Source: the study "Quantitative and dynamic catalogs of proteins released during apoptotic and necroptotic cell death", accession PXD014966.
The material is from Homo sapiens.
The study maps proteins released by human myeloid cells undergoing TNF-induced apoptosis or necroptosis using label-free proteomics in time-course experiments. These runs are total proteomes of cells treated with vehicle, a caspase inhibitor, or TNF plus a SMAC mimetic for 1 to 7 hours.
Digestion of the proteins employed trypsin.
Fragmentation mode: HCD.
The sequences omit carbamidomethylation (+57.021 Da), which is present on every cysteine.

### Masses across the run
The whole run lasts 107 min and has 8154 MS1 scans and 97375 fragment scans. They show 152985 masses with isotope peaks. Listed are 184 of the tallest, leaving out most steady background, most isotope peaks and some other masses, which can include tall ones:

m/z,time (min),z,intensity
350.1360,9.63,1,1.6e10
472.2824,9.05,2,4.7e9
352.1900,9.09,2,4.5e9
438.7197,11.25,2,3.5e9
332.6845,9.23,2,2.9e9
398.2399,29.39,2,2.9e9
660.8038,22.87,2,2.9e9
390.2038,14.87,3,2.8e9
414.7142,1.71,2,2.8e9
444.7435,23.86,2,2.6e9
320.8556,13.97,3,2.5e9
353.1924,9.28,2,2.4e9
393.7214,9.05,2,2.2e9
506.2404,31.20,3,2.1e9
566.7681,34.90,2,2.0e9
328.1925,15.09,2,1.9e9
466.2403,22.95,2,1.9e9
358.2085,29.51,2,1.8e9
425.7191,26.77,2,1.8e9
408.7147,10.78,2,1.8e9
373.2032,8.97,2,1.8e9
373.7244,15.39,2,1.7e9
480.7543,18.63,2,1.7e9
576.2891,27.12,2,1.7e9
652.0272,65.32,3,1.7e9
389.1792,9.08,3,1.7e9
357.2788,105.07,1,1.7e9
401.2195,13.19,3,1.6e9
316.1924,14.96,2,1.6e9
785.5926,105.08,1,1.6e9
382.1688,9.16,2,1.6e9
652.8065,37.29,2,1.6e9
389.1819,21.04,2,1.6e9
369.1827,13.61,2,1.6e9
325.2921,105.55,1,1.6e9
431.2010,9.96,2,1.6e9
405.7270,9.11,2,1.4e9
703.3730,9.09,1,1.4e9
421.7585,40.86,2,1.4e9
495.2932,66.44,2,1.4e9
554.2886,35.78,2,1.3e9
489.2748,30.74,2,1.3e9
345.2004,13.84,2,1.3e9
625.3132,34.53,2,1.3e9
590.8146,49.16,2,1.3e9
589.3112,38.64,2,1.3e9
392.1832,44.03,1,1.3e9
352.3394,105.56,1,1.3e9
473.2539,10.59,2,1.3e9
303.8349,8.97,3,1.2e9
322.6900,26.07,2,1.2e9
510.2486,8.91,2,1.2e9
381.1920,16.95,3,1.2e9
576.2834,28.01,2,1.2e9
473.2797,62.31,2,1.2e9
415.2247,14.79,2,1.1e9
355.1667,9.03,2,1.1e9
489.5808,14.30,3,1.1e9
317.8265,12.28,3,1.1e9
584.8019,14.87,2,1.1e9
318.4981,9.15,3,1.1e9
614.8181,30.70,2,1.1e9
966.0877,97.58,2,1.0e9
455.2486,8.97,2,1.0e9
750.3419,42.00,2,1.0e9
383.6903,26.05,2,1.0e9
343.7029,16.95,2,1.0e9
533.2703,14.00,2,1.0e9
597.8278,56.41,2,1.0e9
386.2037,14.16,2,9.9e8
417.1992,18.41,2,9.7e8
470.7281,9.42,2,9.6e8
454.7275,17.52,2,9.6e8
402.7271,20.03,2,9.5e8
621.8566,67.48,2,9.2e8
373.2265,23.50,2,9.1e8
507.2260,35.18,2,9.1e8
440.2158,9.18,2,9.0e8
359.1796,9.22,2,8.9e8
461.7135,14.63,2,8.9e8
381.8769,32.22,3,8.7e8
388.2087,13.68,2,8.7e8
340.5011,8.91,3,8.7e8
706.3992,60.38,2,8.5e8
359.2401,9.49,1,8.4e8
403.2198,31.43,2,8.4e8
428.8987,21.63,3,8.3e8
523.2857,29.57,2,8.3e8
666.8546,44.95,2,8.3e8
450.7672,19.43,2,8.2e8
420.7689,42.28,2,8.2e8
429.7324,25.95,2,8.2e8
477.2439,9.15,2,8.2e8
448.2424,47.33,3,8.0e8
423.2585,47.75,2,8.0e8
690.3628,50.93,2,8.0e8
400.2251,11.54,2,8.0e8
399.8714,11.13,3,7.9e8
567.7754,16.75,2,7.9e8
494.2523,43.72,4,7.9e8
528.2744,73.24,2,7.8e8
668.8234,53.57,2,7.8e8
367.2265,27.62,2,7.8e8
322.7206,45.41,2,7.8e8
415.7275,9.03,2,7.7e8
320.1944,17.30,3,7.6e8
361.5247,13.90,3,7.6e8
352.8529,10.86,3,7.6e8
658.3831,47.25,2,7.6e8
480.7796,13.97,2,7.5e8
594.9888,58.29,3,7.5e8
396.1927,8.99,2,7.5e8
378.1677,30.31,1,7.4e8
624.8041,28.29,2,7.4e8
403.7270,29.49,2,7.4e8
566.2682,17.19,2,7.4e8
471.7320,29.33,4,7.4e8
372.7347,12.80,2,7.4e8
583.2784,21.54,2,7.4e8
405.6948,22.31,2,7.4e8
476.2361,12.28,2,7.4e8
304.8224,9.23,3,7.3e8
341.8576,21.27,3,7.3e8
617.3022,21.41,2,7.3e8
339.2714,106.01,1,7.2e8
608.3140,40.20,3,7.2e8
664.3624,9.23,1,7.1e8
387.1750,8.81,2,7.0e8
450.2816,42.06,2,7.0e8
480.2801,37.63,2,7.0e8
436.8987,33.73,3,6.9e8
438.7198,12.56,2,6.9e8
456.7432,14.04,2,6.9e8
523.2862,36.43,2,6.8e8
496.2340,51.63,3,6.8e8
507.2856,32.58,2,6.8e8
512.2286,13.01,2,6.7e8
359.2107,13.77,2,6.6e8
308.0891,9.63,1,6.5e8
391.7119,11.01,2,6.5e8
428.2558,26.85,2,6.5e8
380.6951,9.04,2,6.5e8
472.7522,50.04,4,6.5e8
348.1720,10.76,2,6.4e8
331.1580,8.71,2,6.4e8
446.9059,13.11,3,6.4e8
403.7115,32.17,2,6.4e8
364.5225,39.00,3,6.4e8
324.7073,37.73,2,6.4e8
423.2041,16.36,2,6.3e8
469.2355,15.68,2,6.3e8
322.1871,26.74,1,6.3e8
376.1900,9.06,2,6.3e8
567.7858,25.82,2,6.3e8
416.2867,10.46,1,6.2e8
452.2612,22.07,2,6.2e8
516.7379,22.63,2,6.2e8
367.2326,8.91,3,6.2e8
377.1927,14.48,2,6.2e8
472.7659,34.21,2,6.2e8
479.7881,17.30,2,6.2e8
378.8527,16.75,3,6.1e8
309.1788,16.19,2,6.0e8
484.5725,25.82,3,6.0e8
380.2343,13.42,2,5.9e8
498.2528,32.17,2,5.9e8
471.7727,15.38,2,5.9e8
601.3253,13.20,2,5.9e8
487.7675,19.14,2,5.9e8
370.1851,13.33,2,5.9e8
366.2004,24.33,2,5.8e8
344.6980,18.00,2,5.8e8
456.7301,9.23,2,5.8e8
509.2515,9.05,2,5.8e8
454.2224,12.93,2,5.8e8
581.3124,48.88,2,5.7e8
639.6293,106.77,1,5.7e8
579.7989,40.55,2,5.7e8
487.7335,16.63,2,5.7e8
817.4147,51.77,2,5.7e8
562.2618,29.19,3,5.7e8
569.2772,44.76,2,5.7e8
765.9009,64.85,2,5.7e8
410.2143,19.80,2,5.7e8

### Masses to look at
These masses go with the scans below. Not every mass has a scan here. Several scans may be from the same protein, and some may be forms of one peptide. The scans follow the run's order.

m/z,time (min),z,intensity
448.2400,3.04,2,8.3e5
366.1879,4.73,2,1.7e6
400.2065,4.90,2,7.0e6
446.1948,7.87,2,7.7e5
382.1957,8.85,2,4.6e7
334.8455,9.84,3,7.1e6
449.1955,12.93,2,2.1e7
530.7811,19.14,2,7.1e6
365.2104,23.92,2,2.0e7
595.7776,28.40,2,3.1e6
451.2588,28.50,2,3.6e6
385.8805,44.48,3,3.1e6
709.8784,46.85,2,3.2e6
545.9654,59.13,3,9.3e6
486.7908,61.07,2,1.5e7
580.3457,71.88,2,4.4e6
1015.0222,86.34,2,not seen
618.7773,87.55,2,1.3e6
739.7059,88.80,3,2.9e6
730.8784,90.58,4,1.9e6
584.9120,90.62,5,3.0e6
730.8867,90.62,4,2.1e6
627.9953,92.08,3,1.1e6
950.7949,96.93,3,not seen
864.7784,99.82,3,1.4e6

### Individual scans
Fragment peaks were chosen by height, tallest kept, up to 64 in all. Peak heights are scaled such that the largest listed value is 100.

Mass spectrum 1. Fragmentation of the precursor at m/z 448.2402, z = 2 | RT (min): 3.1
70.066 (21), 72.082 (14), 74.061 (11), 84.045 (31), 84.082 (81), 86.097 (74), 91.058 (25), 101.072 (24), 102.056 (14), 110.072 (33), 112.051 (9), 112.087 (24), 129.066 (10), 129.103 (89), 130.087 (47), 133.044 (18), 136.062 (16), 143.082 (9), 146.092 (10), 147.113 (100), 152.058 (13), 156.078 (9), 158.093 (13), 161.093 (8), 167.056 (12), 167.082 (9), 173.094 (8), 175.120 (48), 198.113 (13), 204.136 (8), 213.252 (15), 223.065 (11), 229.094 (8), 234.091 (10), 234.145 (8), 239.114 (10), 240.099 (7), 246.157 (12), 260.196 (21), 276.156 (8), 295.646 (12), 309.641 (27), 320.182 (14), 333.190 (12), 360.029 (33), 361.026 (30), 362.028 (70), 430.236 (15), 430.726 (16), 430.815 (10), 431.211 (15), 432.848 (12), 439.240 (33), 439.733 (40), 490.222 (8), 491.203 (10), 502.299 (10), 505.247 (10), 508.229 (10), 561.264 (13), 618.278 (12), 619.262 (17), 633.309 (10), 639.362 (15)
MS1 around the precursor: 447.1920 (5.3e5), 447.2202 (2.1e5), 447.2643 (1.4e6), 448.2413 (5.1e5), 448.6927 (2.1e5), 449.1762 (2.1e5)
Interpreted peaks:
147.113  y1 +K
260.196  y2 +L
502.299  y4 +NQ
639.362  y5 +H
320.182  y5^2
508.229  b4
129.103  y1-H2O
130.087  y1-NH3
239.114  b2-H2O
240.099  b2-NH3
490.222  b4-H2O
491.203  b4-NH3
618.278  b5-H2O
619.262  b5-NH3
309.641  b5-H2O^2
101.072  a1
439.240  parent-H2O^2
439.733  parent-NH3^2
84.045  imm Q-NH3
84.082  imm K-NH3
86.097  imm L/I
110.072  imm H
Peptide call: QQHNQLK (prob. 0.98)
Protein: Rab GTPase-binding effector protein 1 (RABEP1, Q15276)

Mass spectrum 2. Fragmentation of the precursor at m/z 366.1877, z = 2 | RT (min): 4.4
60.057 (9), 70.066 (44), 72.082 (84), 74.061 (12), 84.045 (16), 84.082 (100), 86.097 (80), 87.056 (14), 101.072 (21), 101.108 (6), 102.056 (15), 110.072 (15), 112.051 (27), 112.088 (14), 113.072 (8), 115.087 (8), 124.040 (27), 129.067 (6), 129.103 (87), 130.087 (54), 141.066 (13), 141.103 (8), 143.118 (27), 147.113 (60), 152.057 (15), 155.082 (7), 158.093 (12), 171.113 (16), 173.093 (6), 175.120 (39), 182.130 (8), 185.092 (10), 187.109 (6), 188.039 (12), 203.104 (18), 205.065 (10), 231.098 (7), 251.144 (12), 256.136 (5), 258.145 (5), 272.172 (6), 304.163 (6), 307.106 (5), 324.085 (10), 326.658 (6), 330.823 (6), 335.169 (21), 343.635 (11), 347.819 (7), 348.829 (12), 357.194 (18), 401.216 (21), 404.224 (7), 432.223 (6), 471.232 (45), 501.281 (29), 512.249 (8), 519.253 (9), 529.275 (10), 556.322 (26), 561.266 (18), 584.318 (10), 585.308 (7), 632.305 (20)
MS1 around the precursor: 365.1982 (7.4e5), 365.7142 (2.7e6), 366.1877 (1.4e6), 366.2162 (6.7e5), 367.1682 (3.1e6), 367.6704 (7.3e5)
Interpreted peaks:
175.120  y1 +R
272.172  y2 +P
529.275  y5 +EAG
203.104  b2 +TT
158.093  y1-NH3
512.249  y5-NH3
256.136  y5-H2O^2
185.092  b2-H2O
74.061  a1
70.066  imm P
84.045  imm E-H2O
102.056  imm E
112.088  imm R-NH3
Peptide call: TTEAGPR (prob. 0.45)
Protein: Microsomal triglyceride transfer protein large subunit (MTTP, P55157), if the peptide is right

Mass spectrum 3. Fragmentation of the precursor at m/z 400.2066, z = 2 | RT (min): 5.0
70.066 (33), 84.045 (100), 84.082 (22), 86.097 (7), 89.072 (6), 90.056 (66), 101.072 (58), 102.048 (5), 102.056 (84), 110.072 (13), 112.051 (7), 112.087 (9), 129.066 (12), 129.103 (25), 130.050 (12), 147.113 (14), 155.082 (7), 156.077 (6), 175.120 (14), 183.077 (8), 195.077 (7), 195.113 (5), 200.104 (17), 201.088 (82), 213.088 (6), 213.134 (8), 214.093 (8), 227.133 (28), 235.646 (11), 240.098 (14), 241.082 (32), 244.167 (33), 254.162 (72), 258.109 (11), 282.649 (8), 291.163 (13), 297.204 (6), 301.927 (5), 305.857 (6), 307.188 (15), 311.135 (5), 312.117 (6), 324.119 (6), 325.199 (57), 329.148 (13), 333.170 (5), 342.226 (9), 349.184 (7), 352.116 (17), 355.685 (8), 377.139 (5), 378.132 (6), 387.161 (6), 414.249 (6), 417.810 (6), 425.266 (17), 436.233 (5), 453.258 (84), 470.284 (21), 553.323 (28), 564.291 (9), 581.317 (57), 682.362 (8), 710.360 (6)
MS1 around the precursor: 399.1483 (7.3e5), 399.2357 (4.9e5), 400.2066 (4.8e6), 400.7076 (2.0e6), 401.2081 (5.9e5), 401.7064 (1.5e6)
Interpreted peaks:
90.056  y1 +A
254.162  b2 +RP
325.199  b3 +A
453.258  b4 +Q
227.133  b4^2
581.317  b5 +Q
291.163  b5^2
710.360  b6 +E
355.685  b6^2
201.088  y2-H2O
329.148  y3-H2O
307.188  b3-H2O
436.233  b4-NH3
564.291  b5-NH3
282.649  b5-NH3^2
297.204  a3
425.266  a4
553.323  a5
682.362  a6
200.104  internal AQ
240.098  internal QE-H2O
258.109  internal QE
70.066  imm P
84.045  imm E-H2O
101.072  imm Q
102.056  imm E
112.087  imm R-NH3
Peptide call: RPAQQEA (prob. 0.95)
Protein: Calcium-binding protein 39 (CAB39, Q9Y376)

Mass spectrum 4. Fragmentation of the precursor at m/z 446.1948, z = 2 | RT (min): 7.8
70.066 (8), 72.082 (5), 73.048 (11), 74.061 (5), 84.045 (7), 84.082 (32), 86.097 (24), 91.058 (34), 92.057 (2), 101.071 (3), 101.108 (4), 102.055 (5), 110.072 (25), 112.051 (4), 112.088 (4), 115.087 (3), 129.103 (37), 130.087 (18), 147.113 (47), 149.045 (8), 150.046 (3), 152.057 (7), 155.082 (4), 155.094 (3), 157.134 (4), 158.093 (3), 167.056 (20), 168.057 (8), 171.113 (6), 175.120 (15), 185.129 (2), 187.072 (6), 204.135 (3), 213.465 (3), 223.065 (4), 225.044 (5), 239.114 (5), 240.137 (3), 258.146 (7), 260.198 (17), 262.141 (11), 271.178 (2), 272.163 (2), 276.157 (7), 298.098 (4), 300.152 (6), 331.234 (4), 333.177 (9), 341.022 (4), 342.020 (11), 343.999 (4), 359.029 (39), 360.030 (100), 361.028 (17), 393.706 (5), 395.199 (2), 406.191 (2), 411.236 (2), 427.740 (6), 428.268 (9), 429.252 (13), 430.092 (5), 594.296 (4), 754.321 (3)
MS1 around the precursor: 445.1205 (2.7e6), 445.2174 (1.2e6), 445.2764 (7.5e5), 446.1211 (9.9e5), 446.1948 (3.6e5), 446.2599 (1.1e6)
Interpreted peaks:
147.113  y1 +K
594.296  y5
754.321  y6 +C
298.098  b2 +HC
129.103  y1-H2O
130.087  y1-NH3
84.082  imm K-NH3
86.097  imm L/I
101.108  imm K
110.072  imm H
Peptide call: HCLSCSK (prob. 0.90)
Protein: Tumor necrosis factor receptor superfamily member 1A (TNFRSF1A, P19438)

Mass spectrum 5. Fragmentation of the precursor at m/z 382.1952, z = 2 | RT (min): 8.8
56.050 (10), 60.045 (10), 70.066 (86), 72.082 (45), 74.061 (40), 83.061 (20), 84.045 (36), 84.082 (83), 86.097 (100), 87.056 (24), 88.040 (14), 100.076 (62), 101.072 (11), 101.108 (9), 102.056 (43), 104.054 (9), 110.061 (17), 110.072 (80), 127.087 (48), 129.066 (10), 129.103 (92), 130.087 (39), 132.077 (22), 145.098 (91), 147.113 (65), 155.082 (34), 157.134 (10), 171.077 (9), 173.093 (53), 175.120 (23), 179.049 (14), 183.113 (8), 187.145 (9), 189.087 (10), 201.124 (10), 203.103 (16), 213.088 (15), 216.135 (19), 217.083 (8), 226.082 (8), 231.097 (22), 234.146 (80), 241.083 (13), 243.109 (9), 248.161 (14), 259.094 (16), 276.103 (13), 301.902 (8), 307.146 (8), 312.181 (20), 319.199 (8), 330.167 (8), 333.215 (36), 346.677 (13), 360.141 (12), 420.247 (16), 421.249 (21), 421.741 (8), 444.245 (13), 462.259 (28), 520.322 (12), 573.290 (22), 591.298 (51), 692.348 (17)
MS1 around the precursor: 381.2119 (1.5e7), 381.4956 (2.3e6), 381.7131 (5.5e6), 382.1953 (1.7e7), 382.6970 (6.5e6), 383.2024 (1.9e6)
Interpreted peaks:
147.113  y1 +K
234.146  y2 +S
333.215  y3 +V
462.259  y4 +E
591.298  y5 +E
692.348  y6 +T
346.677  y6^2
173.093  b2 +AT
129.103  y1-H2O
130.087  y1-NH3
216.135  y2-H2O
444.245  y4-H2O
573.290  y5-H2O
155.082  b2-H2O
145.098  a2
360.141  internal TEE
60.045  imm S
72.082  imm V
74.061  imm T
84.045  imm E-H2O
84.082  imm K-NH3
101.108  imm K
102.056  imm E
Peptide call: ATEEVSK (prob. 0.99)
Protein: Calcium-binding protein 39 (CAB39, Q9Y376)

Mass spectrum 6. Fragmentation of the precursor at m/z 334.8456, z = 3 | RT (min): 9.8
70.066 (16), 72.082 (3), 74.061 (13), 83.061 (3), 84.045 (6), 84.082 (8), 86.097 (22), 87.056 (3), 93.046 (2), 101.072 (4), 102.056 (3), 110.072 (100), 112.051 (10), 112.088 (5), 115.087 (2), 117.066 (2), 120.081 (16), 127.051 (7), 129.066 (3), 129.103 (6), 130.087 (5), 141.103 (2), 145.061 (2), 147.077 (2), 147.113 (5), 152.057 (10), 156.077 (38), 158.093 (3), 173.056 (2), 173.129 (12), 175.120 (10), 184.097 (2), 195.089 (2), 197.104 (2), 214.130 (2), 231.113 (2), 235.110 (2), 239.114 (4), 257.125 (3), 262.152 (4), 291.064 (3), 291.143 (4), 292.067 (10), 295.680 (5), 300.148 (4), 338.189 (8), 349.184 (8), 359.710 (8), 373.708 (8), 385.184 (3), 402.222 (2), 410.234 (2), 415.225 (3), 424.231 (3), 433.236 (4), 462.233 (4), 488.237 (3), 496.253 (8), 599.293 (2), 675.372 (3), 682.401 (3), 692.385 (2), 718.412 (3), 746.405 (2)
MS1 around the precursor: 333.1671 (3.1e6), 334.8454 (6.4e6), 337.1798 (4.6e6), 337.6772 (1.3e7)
Interpreted peaks:
156.077  y1 +H
257.125  y2 +T
129.066  y2^2
385.184  y4 +GA
433.236  y9^2
195.089  b2 +HG
675.372  b7
338.189  b7^2
746.405  b8 +A
373.708  b8^2
424.231  b9^2 +T
239.114  y2-H2O
488.237  b5-NH3
415.225  b9-H2O^2
718.412  a8
214.130  internal GR
70.066  imm P
74.061  imm T
86.097  imm L/I
110.072  imm H
112.088  imm R-NH3
Peptide call: HGRPGIGATH (prob. 0.98)
Protein: Small ribosomal subunit protein uS19 (RPS15, P62841)

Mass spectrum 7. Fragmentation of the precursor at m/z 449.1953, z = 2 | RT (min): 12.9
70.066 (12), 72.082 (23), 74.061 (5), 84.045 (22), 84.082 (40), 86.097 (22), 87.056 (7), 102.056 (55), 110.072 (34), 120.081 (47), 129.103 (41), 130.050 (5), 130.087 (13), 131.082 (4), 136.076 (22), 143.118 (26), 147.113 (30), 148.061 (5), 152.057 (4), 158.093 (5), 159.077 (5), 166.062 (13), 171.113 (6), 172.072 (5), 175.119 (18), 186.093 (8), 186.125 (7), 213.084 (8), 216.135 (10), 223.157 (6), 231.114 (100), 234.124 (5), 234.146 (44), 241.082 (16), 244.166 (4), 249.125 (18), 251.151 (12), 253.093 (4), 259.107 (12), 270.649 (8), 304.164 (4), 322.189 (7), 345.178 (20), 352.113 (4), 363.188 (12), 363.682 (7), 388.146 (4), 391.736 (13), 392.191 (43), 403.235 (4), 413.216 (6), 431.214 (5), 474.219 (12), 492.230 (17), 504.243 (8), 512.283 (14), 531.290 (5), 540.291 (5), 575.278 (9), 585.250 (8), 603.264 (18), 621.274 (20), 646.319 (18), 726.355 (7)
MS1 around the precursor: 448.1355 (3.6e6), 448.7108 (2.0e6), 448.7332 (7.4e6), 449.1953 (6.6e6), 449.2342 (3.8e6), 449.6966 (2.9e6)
Interpreted peaks:
147.113  y1 +K
234.146  y2 +S
363.188  y3 +E
492.230  y4 +E
621.274  y5 +E
129.103  y1-H2O
130.087  y1-NH3
216.135  y2-H2O
345.178  y3-H2O
474.219  y4-H2O
603.264  y5-H2O
259.107  b2-H2O
102.056  a1
249.125  a2
84.045  imm E-H2O
84.082  imm K-NH3
120.081  imm F
Peptide call: EFEEESK (prob. 0.99)
Protein: Metastasis-associated protein MTA2 (MTA2, O94776)

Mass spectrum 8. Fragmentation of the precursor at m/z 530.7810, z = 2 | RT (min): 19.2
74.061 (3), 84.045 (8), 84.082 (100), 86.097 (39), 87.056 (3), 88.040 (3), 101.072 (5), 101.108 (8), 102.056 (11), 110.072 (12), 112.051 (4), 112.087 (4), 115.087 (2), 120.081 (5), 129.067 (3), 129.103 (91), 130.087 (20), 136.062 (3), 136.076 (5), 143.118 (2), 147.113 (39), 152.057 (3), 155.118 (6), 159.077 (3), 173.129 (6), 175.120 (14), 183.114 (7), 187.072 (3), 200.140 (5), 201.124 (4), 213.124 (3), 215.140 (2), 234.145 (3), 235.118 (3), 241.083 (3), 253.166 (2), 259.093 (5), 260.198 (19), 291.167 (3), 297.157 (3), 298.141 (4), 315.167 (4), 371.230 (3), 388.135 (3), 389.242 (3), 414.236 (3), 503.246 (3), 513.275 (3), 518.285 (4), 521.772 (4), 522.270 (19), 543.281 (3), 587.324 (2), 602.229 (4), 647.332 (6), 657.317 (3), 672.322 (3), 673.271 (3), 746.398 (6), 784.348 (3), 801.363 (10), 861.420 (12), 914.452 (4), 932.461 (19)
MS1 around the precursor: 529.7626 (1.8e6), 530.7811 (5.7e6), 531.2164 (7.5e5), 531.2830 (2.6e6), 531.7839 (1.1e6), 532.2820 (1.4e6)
Interpreted peaks:
147.113  y1 +K
260.198  y2 +I
389.242  y3 +E
518.285  y4 +E
647.332  y5 +E
746.398  y6 +V
861.420  y7 +D
932.461  y8 +A
200.140  b2 +KA
315.167  b3 +D
414.236  b4 +V
543.281  b5 +E
672.322  b6 +E
801.363  b7 +E
914.452  b8 +I
129.103  y1-H2O
130.087  y1-NH3
371.230  y3-H2O
183.114  b2-NH3
297.157  b3-H2O
298.141  b3-NH3
784.348  b7-NH3
101.108  a1
521.772  parent-H2O^2
522.270  parent-NH3^2
159.077  internal AD-CO
187.072  internal AD
241.083  internal EE-H2O
259.093  internal EE
388.135  internal EEE
84.045  imm E-H2O
84.082  imm K-NH3
86.097  imm L/I
88.040  imm D
102.056  imm E
Peptide call: KADVEEEIK (prob. 0.99)
Protein: Rab GTPase-binding effector protein 1 (RABEP1, Q15276)

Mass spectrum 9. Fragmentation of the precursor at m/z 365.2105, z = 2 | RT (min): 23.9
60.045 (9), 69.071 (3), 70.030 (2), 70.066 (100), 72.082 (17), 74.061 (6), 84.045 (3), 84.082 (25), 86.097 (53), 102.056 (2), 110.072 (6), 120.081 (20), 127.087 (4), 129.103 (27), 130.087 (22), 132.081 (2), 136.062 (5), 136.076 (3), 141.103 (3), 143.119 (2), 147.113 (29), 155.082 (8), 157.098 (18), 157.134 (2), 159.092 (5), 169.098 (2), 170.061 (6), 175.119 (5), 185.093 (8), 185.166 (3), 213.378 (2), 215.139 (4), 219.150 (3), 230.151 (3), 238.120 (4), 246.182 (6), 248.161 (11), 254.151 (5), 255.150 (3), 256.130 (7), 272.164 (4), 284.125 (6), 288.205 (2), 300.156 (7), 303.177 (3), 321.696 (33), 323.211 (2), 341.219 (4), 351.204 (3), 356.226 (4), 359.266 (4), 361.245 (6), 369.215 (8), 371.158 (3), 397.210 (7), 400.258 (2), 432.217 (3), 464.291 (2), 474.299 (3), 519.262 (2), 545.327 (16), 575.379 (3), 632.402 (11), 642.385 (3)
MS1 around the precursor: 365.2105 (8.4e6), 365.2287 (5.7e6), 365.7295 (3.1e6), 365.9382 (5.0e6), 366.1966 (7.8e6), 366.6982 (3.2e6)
Interpreted peaks:
147.113  y1 +K
246.182  y2 +V
359.266  y3 +I
474.299  y4 +D
545.327  y5 +A
642.385  y6 +P
321.696  y6^2
185.093  b2 +SP
256.130  b3 +A
371.158  b4 +D
129.103  y1-H2O
130.087  y1-NH3
238.120  b3-H2O
60.045  a1
157.098  a2
141.103  internal PA-CO
169.098  internal PA
284.125  internal PAD
300.156  internal ADI
397.210  internal PADI
70.066  imm P
72.082  imm V
84.082  imm K-NH3
86.097  imm L/I
Peptide call: SPADIVK (prob. 0.99)
Protein: Calcium-binding protein 39 (CAB39, Q9Y376)

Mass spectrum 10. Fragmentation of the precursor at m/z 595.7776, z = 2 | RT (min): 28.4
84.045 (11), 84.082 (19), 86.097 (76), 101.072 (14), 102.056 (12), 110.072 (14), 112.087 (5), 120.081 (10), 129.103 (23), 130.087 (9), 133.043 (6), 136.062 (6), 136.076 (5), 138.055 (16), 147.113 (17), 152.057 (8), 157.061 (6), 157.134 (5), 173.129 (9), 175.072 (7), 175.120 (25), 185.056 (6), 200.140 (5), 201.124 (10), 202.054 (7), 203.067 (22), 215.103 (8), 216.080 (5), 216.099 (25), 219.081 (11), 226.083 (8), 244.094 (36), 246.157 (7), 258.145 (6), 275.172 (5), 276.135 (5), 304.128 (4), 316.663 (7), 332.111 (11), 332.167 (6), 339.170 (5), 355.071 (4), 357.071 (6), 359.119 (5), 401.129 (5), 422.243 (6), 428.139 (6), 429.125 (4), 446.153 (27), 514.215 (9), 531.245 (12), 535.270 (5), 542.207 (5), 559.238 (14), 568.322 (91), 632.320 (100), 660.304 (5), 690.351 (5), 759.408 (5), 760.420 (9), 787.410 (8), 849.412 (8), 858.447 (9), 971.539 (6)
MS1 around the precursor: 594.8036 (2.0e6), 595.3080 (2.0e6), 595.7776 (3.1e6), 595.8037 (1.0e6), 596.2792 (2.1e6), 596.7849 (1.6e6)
Interpreted peaks:
175.120  y1 +R
535.270  y5
632.320  y6 +P
316.663  y6^2
203.067  b2 +SD
332.111  b3 +E
446.153  b4 +N
559.238  b5 +I
568.322  y6-CH4SO
185.056  b2-H2O
428.139  b4-H2O
429.125  b4-NH3
542.207  b5-NH3
175.072  a2
531.245  a5
359.119  internal DEN
84.045  imm E-H2O
86.097  imm L/I
102.056  imm E
112.087  imm R-NH3
Peptide call: SDENIPGGVM[+15.9949]R (prob. 0.99)
Protein: Carboxypeptidase D (CPD, O75976)

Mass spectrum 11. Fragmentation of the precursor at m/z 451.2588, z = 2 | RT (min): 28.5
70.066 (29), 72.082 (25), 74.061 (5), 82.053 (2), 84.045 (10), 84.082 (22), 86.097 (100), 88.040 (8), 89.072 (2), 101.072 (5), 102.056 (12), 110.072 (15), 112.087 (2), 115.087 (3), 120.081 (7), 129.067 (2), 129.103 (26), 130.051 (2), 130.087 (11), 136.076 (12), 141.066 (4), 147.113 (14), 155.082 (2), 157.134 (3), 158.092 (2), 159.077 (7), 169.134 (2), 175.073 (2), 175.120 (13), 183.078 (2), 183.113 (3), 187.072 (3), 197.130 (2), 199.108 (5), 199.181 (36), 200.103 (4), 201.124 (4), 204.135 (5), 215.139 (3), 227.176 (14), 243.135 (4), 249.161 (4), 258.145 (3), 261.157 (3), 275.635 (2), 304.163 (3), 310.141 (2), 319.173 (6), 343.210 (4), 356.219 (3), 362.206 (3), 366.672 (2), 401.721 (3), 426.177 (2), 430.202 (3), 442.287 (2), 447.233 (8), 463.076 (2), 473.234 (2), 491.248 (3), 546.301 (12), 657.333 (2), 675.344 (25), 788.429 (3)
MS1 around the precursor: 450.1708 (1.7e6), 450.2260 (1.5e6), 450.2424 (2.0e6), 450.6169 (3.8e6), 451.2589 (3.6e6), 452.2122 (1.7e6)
Interpreted peaks:
175.120  y1 +R
319.173  y3 +GS
447.233  y4 +Q
546.301  y5 +V
675.344  y6 +E
788.429  y7 +L
227.176  b2 +LL
356.219  b3 +E
158.092  y1-NH3
430.202  y4-NH3
657.333  y6-H2O
199.181  a2
215.139  internal LE-CO
243.135  internal LE
72.082  imm V
84.045  imm E-H2O
86.097  imm L/I
101.072  imm Q
102.056  imm E
112.087  imm R-NH3
Peptide call: LLEVQGSR (prob. 0.90)

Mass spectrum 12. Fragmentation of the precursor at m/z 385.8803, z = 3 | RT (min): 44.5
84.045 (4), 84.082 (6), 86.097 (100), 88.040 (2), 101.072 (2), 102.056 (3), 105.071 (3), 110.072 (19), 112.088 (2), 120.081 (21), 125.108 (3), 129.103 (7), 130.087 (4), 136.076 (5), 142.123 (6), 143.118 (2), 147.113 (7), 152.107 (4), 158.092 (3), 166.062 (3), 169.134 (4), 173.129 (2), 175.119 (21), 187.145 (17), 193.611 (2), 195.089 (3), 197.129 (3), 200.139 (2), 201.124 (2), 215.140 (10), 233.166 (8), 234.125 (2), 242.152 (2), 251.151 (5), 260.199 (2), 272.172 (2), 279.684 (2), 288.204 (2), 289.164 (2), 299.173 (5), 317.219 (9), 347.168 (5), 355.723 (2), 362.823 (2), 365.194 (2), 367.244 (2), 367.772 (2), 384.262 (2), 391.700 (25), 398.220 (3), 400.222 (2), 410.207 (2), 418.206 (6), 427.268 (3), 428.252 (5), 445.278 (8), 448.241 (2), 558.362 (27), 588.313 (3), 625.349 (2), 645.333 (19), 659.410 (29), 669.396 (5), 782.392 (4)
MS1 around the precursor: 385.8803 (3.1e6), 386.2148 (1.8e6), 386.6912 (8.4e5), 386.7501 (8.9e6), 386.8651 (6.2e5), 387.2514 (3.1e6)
Interpreted peaks:
175.119  y1 +R
347.168  y3 +GD
418.206  y4 +A
588.313  y6 +GL
645.333  y7 +G
782.392  y8 +H
391.700  y8^2
448.241  y9^2 +I
625.349  b6
158.092  y1-NH3
233.166  a2
195.089  internal HG
242.152  internal GLA
251.151  internal IH
299.173  internal GGLA
365.194  internal IHGG
398.220  internal FIH
86.097  imm L/I
88.040  imm D
110.072  imm H
112.088  imm R-NH3
120.081  imm F
Peptide call: LFIHGGLAGDR (prob. 0.99)
Protein: Rab9 effector protein with kelch motifs (RABEPK, Q7Z6M1)

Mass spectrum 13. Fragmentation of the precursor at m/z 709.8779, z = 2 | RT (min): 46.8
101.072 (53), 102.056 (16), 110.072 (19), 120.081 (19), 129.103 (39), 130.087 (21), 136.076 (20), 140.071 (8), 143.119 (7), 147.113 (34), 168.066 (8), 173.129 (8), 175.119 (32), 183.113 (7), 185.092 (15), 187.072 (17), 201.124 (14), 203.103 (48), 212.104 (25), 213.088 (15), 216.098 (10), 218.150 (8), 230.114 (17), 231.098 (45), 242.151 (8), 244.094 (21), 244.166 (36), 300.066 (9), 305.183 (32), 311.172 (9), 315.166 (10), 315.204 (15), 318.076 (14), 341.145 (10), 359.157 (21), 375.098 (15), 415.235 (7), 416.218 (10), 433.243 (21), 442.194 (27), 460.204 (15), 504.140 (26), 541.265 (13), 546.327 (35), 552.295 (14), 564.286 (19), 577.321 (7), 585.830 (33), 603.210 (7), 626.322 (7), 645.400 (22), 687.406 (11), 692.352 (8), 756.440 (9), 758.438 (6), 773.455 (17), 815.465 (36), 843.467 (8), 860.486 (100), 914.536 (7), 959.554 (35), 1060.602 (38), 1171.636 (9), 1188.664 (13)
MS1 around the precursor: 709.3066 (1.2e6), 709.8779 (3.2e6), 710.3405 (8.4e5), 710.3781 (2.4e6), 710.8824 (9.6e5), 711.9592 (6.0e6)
Interpreted peaks:
147.113  y1 +K
218.150  y2 +A
305.183  y3 +S
433.243  y4 +Q
546.327  y5 +L
645.400  y6 +V
773.455  y7 +Q
860.486  y8 +S
959.554  y9 +V
1060.602  y10 +T
1188.664  y11 +Q
231.098  b2 +TE
359.157  b3 +Q
460.204  b4 +T
129.103  y1-H2O
130.087  y1-NH3
201.124  y2-NH3
415.235  y4-H2O
416.218  y4-NH3
843.467  y8-NH3
1171.636  y11-NH3
585.830  y11-H2O^2
213.088  b2-H2O
341.145  b3-H2O
442.194  b4-H2O
541.265  b5-H2O
203.103  a2
212.104  internal QT-H2O
216.098  internal SQ
230.114  internal QT
242.151  internal LQ
315.166  internal VSQ
101.072  imm Q
102.056  imm E
Peptide call: TEQTVSQVLQSAK (prob. 0.99)
Protein: Coatomer subunit zeta-1 (COPZ1, P61923)

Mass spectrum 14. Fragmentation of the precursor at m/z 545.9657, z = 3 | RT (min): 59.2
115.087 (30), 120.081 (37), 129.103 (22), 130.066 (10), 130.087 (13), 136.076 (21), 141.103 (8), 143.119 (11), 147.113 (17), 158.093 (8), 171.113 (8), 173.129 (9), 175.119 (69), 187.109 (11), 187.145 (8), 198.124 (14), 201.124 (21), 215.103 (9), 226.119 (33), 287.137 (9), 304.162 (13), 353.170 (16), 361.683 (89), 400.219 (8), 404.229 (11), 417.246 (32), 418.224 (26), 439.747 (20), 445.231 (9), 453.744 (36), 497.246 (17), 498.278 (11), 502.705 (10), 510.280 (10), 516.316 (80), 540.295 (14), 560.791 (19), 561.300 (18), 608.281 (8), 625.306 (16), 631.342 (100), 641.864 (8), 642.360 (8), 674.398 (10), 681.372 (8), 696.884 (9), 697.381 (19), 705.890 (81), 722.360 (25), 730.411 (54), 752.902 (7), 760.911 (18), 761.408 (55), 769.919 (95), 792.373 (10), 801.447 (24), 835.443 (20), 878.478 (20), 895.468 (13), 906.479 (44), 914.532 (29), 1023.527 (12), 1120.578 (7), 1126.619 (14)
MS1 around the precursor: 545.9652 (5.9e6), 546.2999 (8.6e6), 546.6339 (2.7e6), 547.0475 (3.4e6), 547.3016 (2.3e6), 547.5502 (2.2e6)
Interpreted peaks:
175.119  y1 +R
304.162  y2 +E
417.246  y3 +L
516.316  y4 +V
631.342  y5 +D
730.411  y6 +V
801.447  y7 +A
914.532  y8 +L
1126.619  y10 +PD
641.864  y11^2 +R
705.890  y12^2 +Q
769.919  y13^2 +Q
226.119  b2 +PQ
510.280  b4 +QR
722.360  b6 +PD
361.683  b6^2
835.443  b7 +L
418.224  b7^2
906.479  b8 +A
453.744  b8^2
1120.578  b10 +VD
560.791  b10^2
158.093  y1-NH3
287.137  y2-NH3
400.219  y3-NH3
696.884  y12-H2O^2
697.381  y12-NH3^2
760.911  y13-H2O^2
761.408  y13-NH3^2
353.170  b6-NH3^2
445.231  b8-NH3^2
198.124  a2
540.295  parent-NH3^3
143.119  internal AV-CO
171.113  internal AV
187.109  internal VD-CO
215.103  internal VD
497.246  internal QRPD
642.360  y11^2+i
Peptide call: PQQRPDLAVDVLER (prob. 0.99)
Protein: Leukocyte-associated immunoglobulin-like receptor 1 (LAIR1, Q6GTX8)

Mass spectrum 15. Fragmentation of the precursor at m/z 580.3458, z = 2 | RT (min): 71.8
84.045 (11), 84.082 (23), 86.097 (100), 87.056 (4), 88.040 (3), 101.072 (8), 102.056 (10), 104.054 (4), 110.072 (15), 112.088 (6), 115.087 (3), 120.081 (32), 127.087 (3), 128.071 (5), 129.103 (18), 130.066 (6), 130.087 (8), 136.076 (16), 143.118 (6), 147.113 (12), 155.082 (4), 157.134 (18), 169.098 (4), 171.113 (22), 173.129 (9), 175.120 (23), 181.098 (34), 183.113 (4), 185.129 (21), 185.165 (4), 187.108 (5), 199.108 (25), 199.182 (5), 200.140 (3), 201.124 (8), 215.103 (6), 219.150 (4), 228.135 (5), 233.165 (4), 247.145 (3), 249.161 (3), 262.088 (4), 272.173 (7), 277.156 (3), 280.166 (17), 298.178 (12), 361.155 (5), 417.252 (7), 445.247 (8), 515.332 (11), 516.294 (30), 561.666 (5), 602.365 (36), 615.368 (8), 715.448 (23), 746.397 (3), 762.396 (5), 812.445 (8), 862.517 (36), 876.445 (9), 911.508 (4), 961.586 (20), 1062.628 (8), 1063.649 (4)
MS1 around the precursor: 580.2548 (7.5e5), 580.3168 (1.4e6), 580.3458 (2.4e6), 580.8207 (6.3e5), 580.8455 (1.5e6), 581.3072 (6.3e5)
Interpreted peaks:
175.120  y1 +R
515.332  y5
602.365  y6 +S
715.448  y7 +I
862.517  y8 +F
961.586  y9 +V
1062.628  y10 +T
199.108  b2 +PT
298.178  b3 +V
445.247  b4 +F
181.098  b2-H2O
280.166  b3-H2O
171.113  a2
417.252  a4
157.134  internal IA-CO
173.129  internal TV-CO
183.113  internal TV-H2O
185.129  internal IA
201.124  internal TV
219.150  internal VF-CO
247.145  internal VF
86.097  imm L/I
112.088  imm R-NH3
120.081  imm F
Peptide call: PTVFISGVIAR (prob. 0.99)
Protein: Death-associated protein 1 (DAP, P51397)

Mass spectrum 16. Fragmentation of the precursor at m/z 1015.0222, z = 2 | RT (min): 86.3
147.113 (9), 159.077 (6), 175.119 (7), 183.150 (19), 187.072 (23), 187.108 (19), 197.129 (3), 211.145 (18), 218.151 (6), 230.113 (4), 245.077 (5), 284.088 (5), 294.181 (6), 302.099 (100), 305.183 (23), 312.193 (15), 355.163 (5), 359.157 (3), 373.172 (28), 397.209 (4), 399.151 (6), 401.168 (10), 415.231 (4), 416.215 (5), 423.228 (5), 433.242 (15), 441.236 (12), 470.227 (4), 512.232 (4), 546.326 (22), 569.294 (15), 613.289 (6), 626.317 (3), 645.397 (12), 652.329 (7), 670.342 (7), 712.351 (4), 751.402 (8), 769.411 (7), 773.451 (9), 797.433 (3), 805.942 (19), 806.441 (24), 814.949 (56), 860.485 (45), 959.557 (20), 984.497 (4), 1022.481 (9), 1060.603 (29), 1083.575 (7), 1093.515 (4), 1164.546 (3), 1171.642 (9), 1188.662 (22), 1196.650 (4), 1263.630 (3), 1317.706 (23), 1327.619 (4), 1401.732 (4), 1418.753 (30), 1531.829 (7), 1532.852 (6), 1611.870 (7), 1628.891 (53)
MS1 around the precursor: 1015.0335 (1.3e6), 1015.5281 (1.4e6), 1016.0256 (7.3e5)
Compared with scan 13, this peptide measures about 610.29 Da heavier. Recurring here: that scan's y4, y5, y6, y7, y8, y9, y10 and y11.
Interpreted peaks:
147.113  y1 +K
218.151  y2 +A
305.183  y3 +S
433.242  y4 +Q
546.326  y5 +L
645.397  y6 +V
773.451  y7 +Q
860.485  y8 +S
959.557  y9 +V
1060.603  y10 +T
1188.662  y11 +Q
1317.706  y12 +E
1418.753  y13 +T
1531.829  y14 +L
1628.891  y15 +P
814.949  y15^2
187.072  b2 +GE
302.099  b3 +D
401.168  b4 +V
712.351  b7 +PLT
415.231  y4-H2O
416.215  y4-NH3
1171.642  y11-NH3
1401.732  y13-NH3
1611.870  y15-NH3
805.942  y15-H2O^2
806.441  y15-NH3^2
284.088  b3-H2O
159.077  a2
373.172  a4
183.150  internal PL-CO
187.108  internal VS
197.129  internal VP
211.145  internal PL
230.113  internal QT
245.077  internal ED
294.181  internal PLT-H2O
312.193  internal PLT
359.157  internal TEQ
441.236  internal PLTE
569.294  internal PLTEQ
670.342  internal PLTEQT
Peptide call: GEDVPLTEQTVSQVLQSAK (prob. 0.99)
Protein: Coatomer subunit zeta-1 (COPZ1, P61923)

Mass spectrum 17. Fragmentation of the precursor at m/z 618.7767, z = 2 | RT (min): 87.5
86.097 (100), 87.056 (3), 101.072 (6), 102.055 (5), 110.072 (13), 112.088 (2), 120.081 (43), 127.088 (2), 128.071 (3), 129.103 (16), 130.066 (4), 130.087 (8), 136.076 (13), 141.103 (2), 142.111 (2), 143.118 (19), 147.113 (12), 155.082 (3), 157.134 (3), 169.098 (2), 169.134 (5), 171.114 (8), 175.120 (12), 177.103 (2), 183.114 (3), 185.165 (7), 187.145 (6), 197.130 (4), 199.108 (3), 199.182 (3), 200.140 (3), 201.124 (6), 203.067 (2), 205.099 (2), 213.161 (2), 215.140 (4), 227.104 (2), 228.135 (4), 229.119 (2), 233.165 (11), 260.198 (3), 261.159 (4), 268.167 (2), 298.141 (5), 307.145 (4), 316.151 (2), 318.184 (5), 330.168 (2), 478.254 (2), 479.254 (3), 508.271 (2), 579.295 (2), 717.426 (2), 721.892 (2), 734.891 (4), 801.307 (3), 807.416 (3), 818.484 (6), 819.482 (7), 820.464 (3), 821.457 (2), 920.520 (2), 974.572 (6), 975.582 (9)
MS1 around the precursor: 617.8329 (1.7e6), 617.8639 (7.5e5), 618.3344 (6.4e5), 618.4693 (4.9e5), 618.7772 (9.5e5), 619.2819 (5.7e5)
Interpreted peaks: none
Peptide call: unassigned

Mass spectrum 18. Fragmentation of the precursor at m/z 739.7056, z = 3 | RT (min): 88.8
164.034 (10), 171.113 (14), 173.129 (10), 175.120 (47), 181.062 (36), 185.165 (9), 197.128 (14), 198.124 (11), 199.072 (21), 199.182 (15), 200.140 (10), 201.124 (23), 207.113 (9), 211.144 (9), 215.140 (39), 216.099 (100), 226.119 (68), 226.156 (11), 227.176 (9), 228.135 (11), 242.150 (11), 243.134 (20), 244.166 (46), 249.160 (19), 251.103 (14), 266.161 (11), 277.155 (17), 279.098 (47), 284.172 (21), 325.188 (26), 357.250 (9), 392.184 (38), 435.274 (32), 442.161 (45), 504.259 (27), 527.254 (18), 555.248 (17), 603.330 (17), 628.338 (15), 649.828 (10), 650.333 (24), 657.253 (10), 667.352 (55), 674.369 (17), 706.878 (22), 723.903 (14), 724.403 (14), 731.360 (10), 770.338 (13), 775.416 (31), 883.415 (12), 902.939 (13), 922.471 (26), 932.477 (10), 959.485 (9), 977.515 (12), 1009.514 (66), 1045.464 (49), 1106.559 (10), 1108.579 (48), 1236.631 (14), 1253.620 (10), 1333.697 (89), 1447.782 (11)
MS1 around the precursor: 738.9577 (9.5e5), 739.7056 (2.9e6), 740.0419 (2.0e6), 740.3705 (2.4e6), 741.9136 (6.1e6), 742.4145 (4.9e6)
Interpreted peaks: none
Peptide call: unidentified

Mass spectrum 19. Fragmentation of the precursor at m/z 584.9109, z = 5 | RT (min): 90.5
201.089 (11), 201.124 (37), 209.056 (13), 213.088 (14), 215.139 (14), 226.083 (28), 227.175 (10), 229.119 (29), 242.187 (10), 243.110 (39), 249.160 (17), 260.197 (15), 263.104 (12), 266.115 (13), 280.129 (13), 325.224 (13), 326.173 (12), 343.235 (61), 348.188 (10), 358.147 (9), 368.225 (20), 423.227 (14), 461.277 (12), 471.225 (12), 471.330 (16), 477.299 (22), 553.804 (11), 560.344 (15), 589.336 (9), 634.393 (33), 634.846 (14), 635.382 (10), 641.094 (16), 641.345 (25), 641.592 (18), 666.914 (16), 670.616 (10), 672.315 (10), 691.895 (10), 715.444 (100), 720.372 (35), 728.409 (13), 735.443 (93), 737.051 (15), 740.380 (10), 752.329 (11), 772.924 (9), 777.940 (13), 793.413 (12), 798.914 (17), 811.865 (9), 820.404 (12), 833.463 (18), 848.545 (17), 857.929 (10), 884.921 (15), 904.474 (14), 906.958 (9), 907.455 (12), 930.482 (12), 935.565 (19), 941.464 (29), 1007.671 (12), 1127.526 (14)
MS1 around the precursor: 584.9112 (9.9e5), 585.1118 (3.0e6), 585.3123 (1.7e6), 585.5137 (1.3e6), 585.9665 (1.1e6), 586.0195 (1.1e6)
Interpreted peaks:
343.235  y3 +PVK
471.330  y4 +K
634.393  y5 +Y
735.443  y6 +T
368.225  y6^2
935.565  y8 +SI
634.846  y11^2 +GEF
772.924  y13^2 +YL
737.051  y19^3
243.110  b2 +NQ
471.225  b4 +VE
325.224  y3-H2O
226.083  b2-NH3
348.188  b6-NH3^2
358.147  internal PEM
Peptide call: NQVEIKPEMIGHYLGEFSITYKPVK (prob. 0.90)
Protein: Small ribosomal subunit protein uS19 (RPS15, P62841)

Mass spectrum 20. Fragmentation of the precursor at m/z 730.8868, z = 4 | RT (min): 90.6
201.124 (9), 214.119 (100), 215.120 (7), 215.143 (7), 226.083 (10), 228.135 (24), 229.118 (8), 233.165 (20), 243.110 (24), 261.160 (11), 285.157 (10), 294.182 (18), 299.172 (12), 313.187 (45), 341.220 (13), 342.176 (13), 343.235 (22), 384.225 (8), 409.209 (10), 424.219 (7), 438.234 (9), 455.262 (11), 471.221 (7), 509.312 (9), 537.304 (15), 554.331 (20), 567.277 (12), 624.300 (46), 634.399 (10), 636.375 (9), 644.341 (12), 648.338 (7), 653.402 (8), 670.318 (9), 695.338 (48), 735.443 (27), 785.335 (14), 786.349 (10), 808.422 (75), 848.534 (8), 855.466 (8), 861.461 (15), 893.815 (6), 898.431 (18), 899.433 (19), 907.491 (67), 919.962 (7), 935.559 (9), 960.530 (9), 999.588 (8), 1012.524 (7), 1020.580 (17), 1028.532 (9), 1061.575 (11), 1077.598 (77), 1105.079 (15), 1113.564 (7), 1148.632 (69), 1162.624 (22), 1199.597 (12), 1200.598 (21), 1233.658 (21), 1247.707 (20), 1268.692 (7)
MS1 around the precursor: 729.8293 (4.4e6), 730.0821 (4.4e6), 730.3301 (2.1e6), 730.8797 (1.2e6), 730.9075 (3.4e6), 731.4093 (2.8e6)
Same neutral mass as scan 19, in a different charge state and at about the same time. Shared peaks include scan 19's b2, b4, y3, y5, y6 and y8.
Interpreted peaks:
343.235  y3 +PVK
634.399  y5 +YK
735.443  y6 +T
848.534  y7 +I
935.559  y8 +S
1268.692  y11 +GEF
1105.079  y19^2
243.110  b2 +NQ
342.176  b3 +V
471.221  b4 +E
919.962  b16^2
226.083  b2-NH3
567.277  b5-NH3
Peptide call: NQVEIKPEMIGHYLGEFSITYKPVK (prob. 0.90)
Protein: Small ribosomal subunit protein uS19 (RPS15, P62841)

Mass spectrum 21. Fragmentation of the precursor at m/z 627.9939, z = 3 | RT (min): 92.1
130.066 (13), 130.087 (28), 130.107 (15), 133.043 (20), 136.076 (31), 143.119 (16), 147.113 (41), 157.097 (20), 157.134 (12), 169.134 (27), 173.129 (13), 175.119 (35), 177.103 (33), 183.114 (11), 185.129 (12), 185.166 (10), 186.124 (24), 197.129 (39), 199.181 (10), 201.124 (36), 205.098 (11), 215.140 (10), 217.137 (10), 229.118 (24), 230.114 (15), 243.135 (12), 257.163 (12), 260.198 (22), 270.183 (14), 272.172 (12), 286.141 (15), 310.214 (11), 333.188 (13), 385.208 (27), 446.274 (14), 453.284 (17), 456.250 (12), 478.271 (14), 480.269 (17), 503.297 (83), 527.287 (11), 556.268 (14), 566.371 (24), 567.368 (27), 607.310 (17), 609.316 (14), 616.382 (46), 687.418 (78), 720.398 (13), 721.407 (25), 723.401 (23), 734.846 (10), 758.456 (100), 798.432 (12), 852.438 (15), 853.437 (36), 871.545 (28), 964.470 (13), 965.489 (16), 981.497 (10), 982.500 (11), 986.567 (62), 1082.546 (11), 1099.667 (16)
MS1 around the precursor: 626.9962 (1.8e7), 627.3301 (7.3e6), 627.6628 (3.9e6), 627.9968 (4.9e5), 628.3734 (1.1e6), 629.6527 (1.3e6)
Interpreted peaks: none
Peptide call: no peptide assigned
Some peaks fit a peptide that may have been co-isolated: GVIDLAALGITGR (2+, m/z 628.37): b2 157.097, y1 175.119, b3 270.183, y3 333.188, b4 385.208, y4 446.274, y5 503.297, y6 616.382, y7 687.418, y8 758.456, y10 986.567

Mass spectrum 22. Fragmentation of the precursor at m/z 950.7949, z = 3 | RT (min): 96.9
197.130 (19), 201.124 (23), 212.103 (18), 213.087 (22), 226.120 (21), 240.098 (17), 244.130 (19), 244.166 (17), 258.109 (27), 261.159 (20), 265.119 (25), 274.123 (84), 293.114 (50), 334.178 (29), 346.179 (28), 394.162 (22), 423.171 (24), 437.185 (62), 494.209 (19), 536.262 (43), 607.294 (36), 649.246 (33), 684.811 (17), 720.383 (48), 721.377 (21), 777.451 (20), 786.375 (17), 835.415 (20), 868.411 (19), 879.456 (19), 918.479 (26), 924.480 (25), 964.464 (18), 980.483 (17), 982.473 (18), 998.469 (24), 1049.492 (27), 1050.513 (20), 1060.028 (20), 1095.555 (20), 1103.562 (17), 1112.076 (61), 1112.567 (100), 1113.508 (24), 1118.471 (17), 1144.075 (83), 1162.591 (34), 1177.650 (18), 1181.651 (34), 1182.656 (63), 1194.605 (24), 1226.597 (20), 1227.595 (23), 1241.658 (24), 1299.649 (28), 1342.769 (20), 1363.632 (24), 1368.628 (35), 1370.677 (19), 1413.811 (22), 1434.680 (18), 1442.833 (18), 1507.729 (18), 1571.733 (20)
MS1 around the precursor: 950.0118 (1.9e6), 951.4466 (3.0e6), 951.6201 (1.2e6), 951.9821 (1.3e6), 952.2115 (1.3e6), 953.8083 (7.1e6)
Interpreted peaks:
437.185  y3 +M[+15.9949]DR
998.469  y8
1113.508  y9 +D
1226.597  y10 +L
1363.632  y11 +H
1434.680  y12 +A
1571.733  y13 +H
786.375  y13^2
1060.028  y18^2
1095.555  y19^2 +A
1144.075  y20^2 +P
1194.605  y21^2 +T
334.178  b3 +GIY
1162.591  y10-CH4SO
1299.649  y11-CH4SO
1370.677  y12-CH4SO
1112.076  y20-CH4SO^2
226.120  internal PAG
394.162  internal YET
1227.595  y10+i
Peptide call: GIYETPAGTILYHAHLDIEAFTM[+15.9949]DR (prob. 0.90)
Protein: Argininosuccinate synthase (ASS1, P00966)

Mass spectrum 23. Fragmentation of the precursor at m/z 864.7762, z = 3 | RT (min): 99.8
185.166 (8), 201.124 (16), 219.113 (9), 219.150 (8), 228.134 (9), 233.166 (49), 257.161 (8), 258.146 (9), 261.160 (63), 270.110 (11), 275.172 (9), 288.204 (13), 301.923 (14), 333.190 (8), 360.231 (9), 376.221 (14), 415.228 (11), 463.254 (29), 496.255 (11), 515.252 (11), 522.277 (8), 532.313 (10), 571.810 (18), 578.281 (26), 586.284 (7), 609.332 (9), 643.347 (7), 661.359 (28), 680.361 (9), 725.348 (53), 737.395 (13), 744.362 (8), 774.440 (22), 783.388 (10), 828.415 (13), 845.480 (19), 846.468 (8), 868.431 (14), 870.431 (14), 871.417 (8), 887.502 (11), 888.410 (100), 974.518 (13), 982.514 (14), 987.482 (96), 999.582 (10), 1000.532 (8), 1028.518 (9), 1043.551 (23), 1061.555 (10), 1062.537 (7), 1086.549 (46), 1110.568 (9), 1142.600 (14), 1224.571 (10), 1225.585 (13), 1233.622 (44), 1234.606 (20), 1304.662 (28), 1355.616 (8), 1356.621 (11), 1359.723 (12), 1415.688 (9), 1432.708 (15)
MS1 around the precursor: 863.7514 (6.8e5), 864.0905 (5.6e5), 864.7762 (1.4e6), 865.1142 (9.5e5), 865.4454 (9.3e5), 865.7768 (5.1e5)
Interpreted peaks:
275.172  y2 +QK
376.221  y3 +T
463.254  y4 +S
578.281  y5 +D
725.348  y6 +F
888.410  y7 +Y
987.482  y8 +V
1086.549  y9 +V
1233.622  y10 +F
1304.662  y11 +A
1432.708  y12 +Q
261.160  b2 +FL
360.231  b3 +V
532.313  b5 +TA
661.359  b6 +E
774.440  b7 +I
845.480  b8 +A
974.518  b9 +E
1061.555  b10 +S
1359.723  b13 +VQA
257.161  y2-H2O
258.146  y2-NH3
1415.688  y12-NH3
643.347  b6-H2O
1043.551  b10-H2O
1142.600  b11-H2O
233.166  a2
201.124  internal VT
219.113  internal AF
228.134  internal VQ
Peptide call: FLVTAEIAESVQAFVVYFDSTQK (prob. 0.99)
Protein: Alpha- and gamma-adaptin-binding protein p34 (AAGAB, Q6PD74)

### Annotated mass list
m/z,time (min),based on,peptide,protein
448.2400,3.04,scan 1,QQHNQLK,RABEP1
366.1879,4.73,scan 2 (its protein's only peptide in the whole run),TTEAGPR (only a guess),"MTTP, if the peptide is right (rests on one peptide)"
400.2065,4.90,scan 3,RPAQQEA,CAB39
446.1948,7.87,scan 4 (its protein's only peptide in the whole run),HCLSCSK,TNFRSF1A (rests on one peptide)
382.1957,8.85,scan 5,ATEEVSK,CAB39
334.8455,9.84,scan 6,HGRPGIGATH,RPS15
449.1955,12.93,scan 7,EFEEESK,MTA2
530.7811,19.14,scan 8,KADVEEEIK,RABEP1
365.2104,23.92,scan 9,SPADIVK,CAB39
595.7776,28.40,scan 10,SDENIPGGVM[+15.9949]R,CPD
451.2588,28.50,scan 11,LLEVQGSR,-
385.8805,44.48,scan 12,LFIHGGLAGDR,RABEPK
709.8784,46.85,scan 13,TEQTVSQVLQSAK,COPZ1
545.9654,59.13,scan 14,PQQRPDLAVDVLER,LAIR1
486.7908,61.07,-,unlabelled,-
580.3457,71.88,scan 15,PTVFISGVIAR,DAP
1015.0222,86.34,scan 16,GEDVPLTEQTVSQVLQSAK,COPZ1
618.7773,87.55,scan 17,unlabelled,-
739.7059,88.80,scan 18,unlabelled,-
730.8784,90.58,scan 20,NQVEIKPEMIGHYLGEFSITYKPVK,RPS15
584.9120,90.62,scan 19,NQVEIKPEMIGHYLGEFSITYKPVK,RPS15
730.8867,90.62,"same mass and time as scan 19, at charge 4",NQVEIKPEMIGHYLGEFSITYKPVK,RPS15
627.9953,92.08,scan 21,unlabelled,-
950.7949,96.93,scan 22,GIYETPAGTILYHAHLDIEAFTM[+15.9949]DR,ASS1
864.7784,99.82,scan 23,FLVTAEIAESVQAFVVYFDSTQK,AAGAB

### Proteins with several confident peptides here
- Scans 1 and 8: 2 peptides of Rab GTPase-binding effector protein 1 (RABEP1, Q15276). These scans cover residues 271-277 and 337-345 of its 862 residues.
- Scans 3, 5 and 9: 3 peptides of Calcium-binding protein 39 (CAB39, Q9Y376). These scans cover residues 11-17, 39-45 and 335-341 of its 341 residues.
- Scans 6, 19 and 20: 2 peptides of Small ribosomal subunit protein uS19 (RPS15, P62841). These scans cover residues 103-137 of its 145 residues.
- Scans 13 and 16: 2 peptides of Coatomer subunit zeta-1 (COPZ1, P61923). These scans cover residues 150-168 of its 177 residues.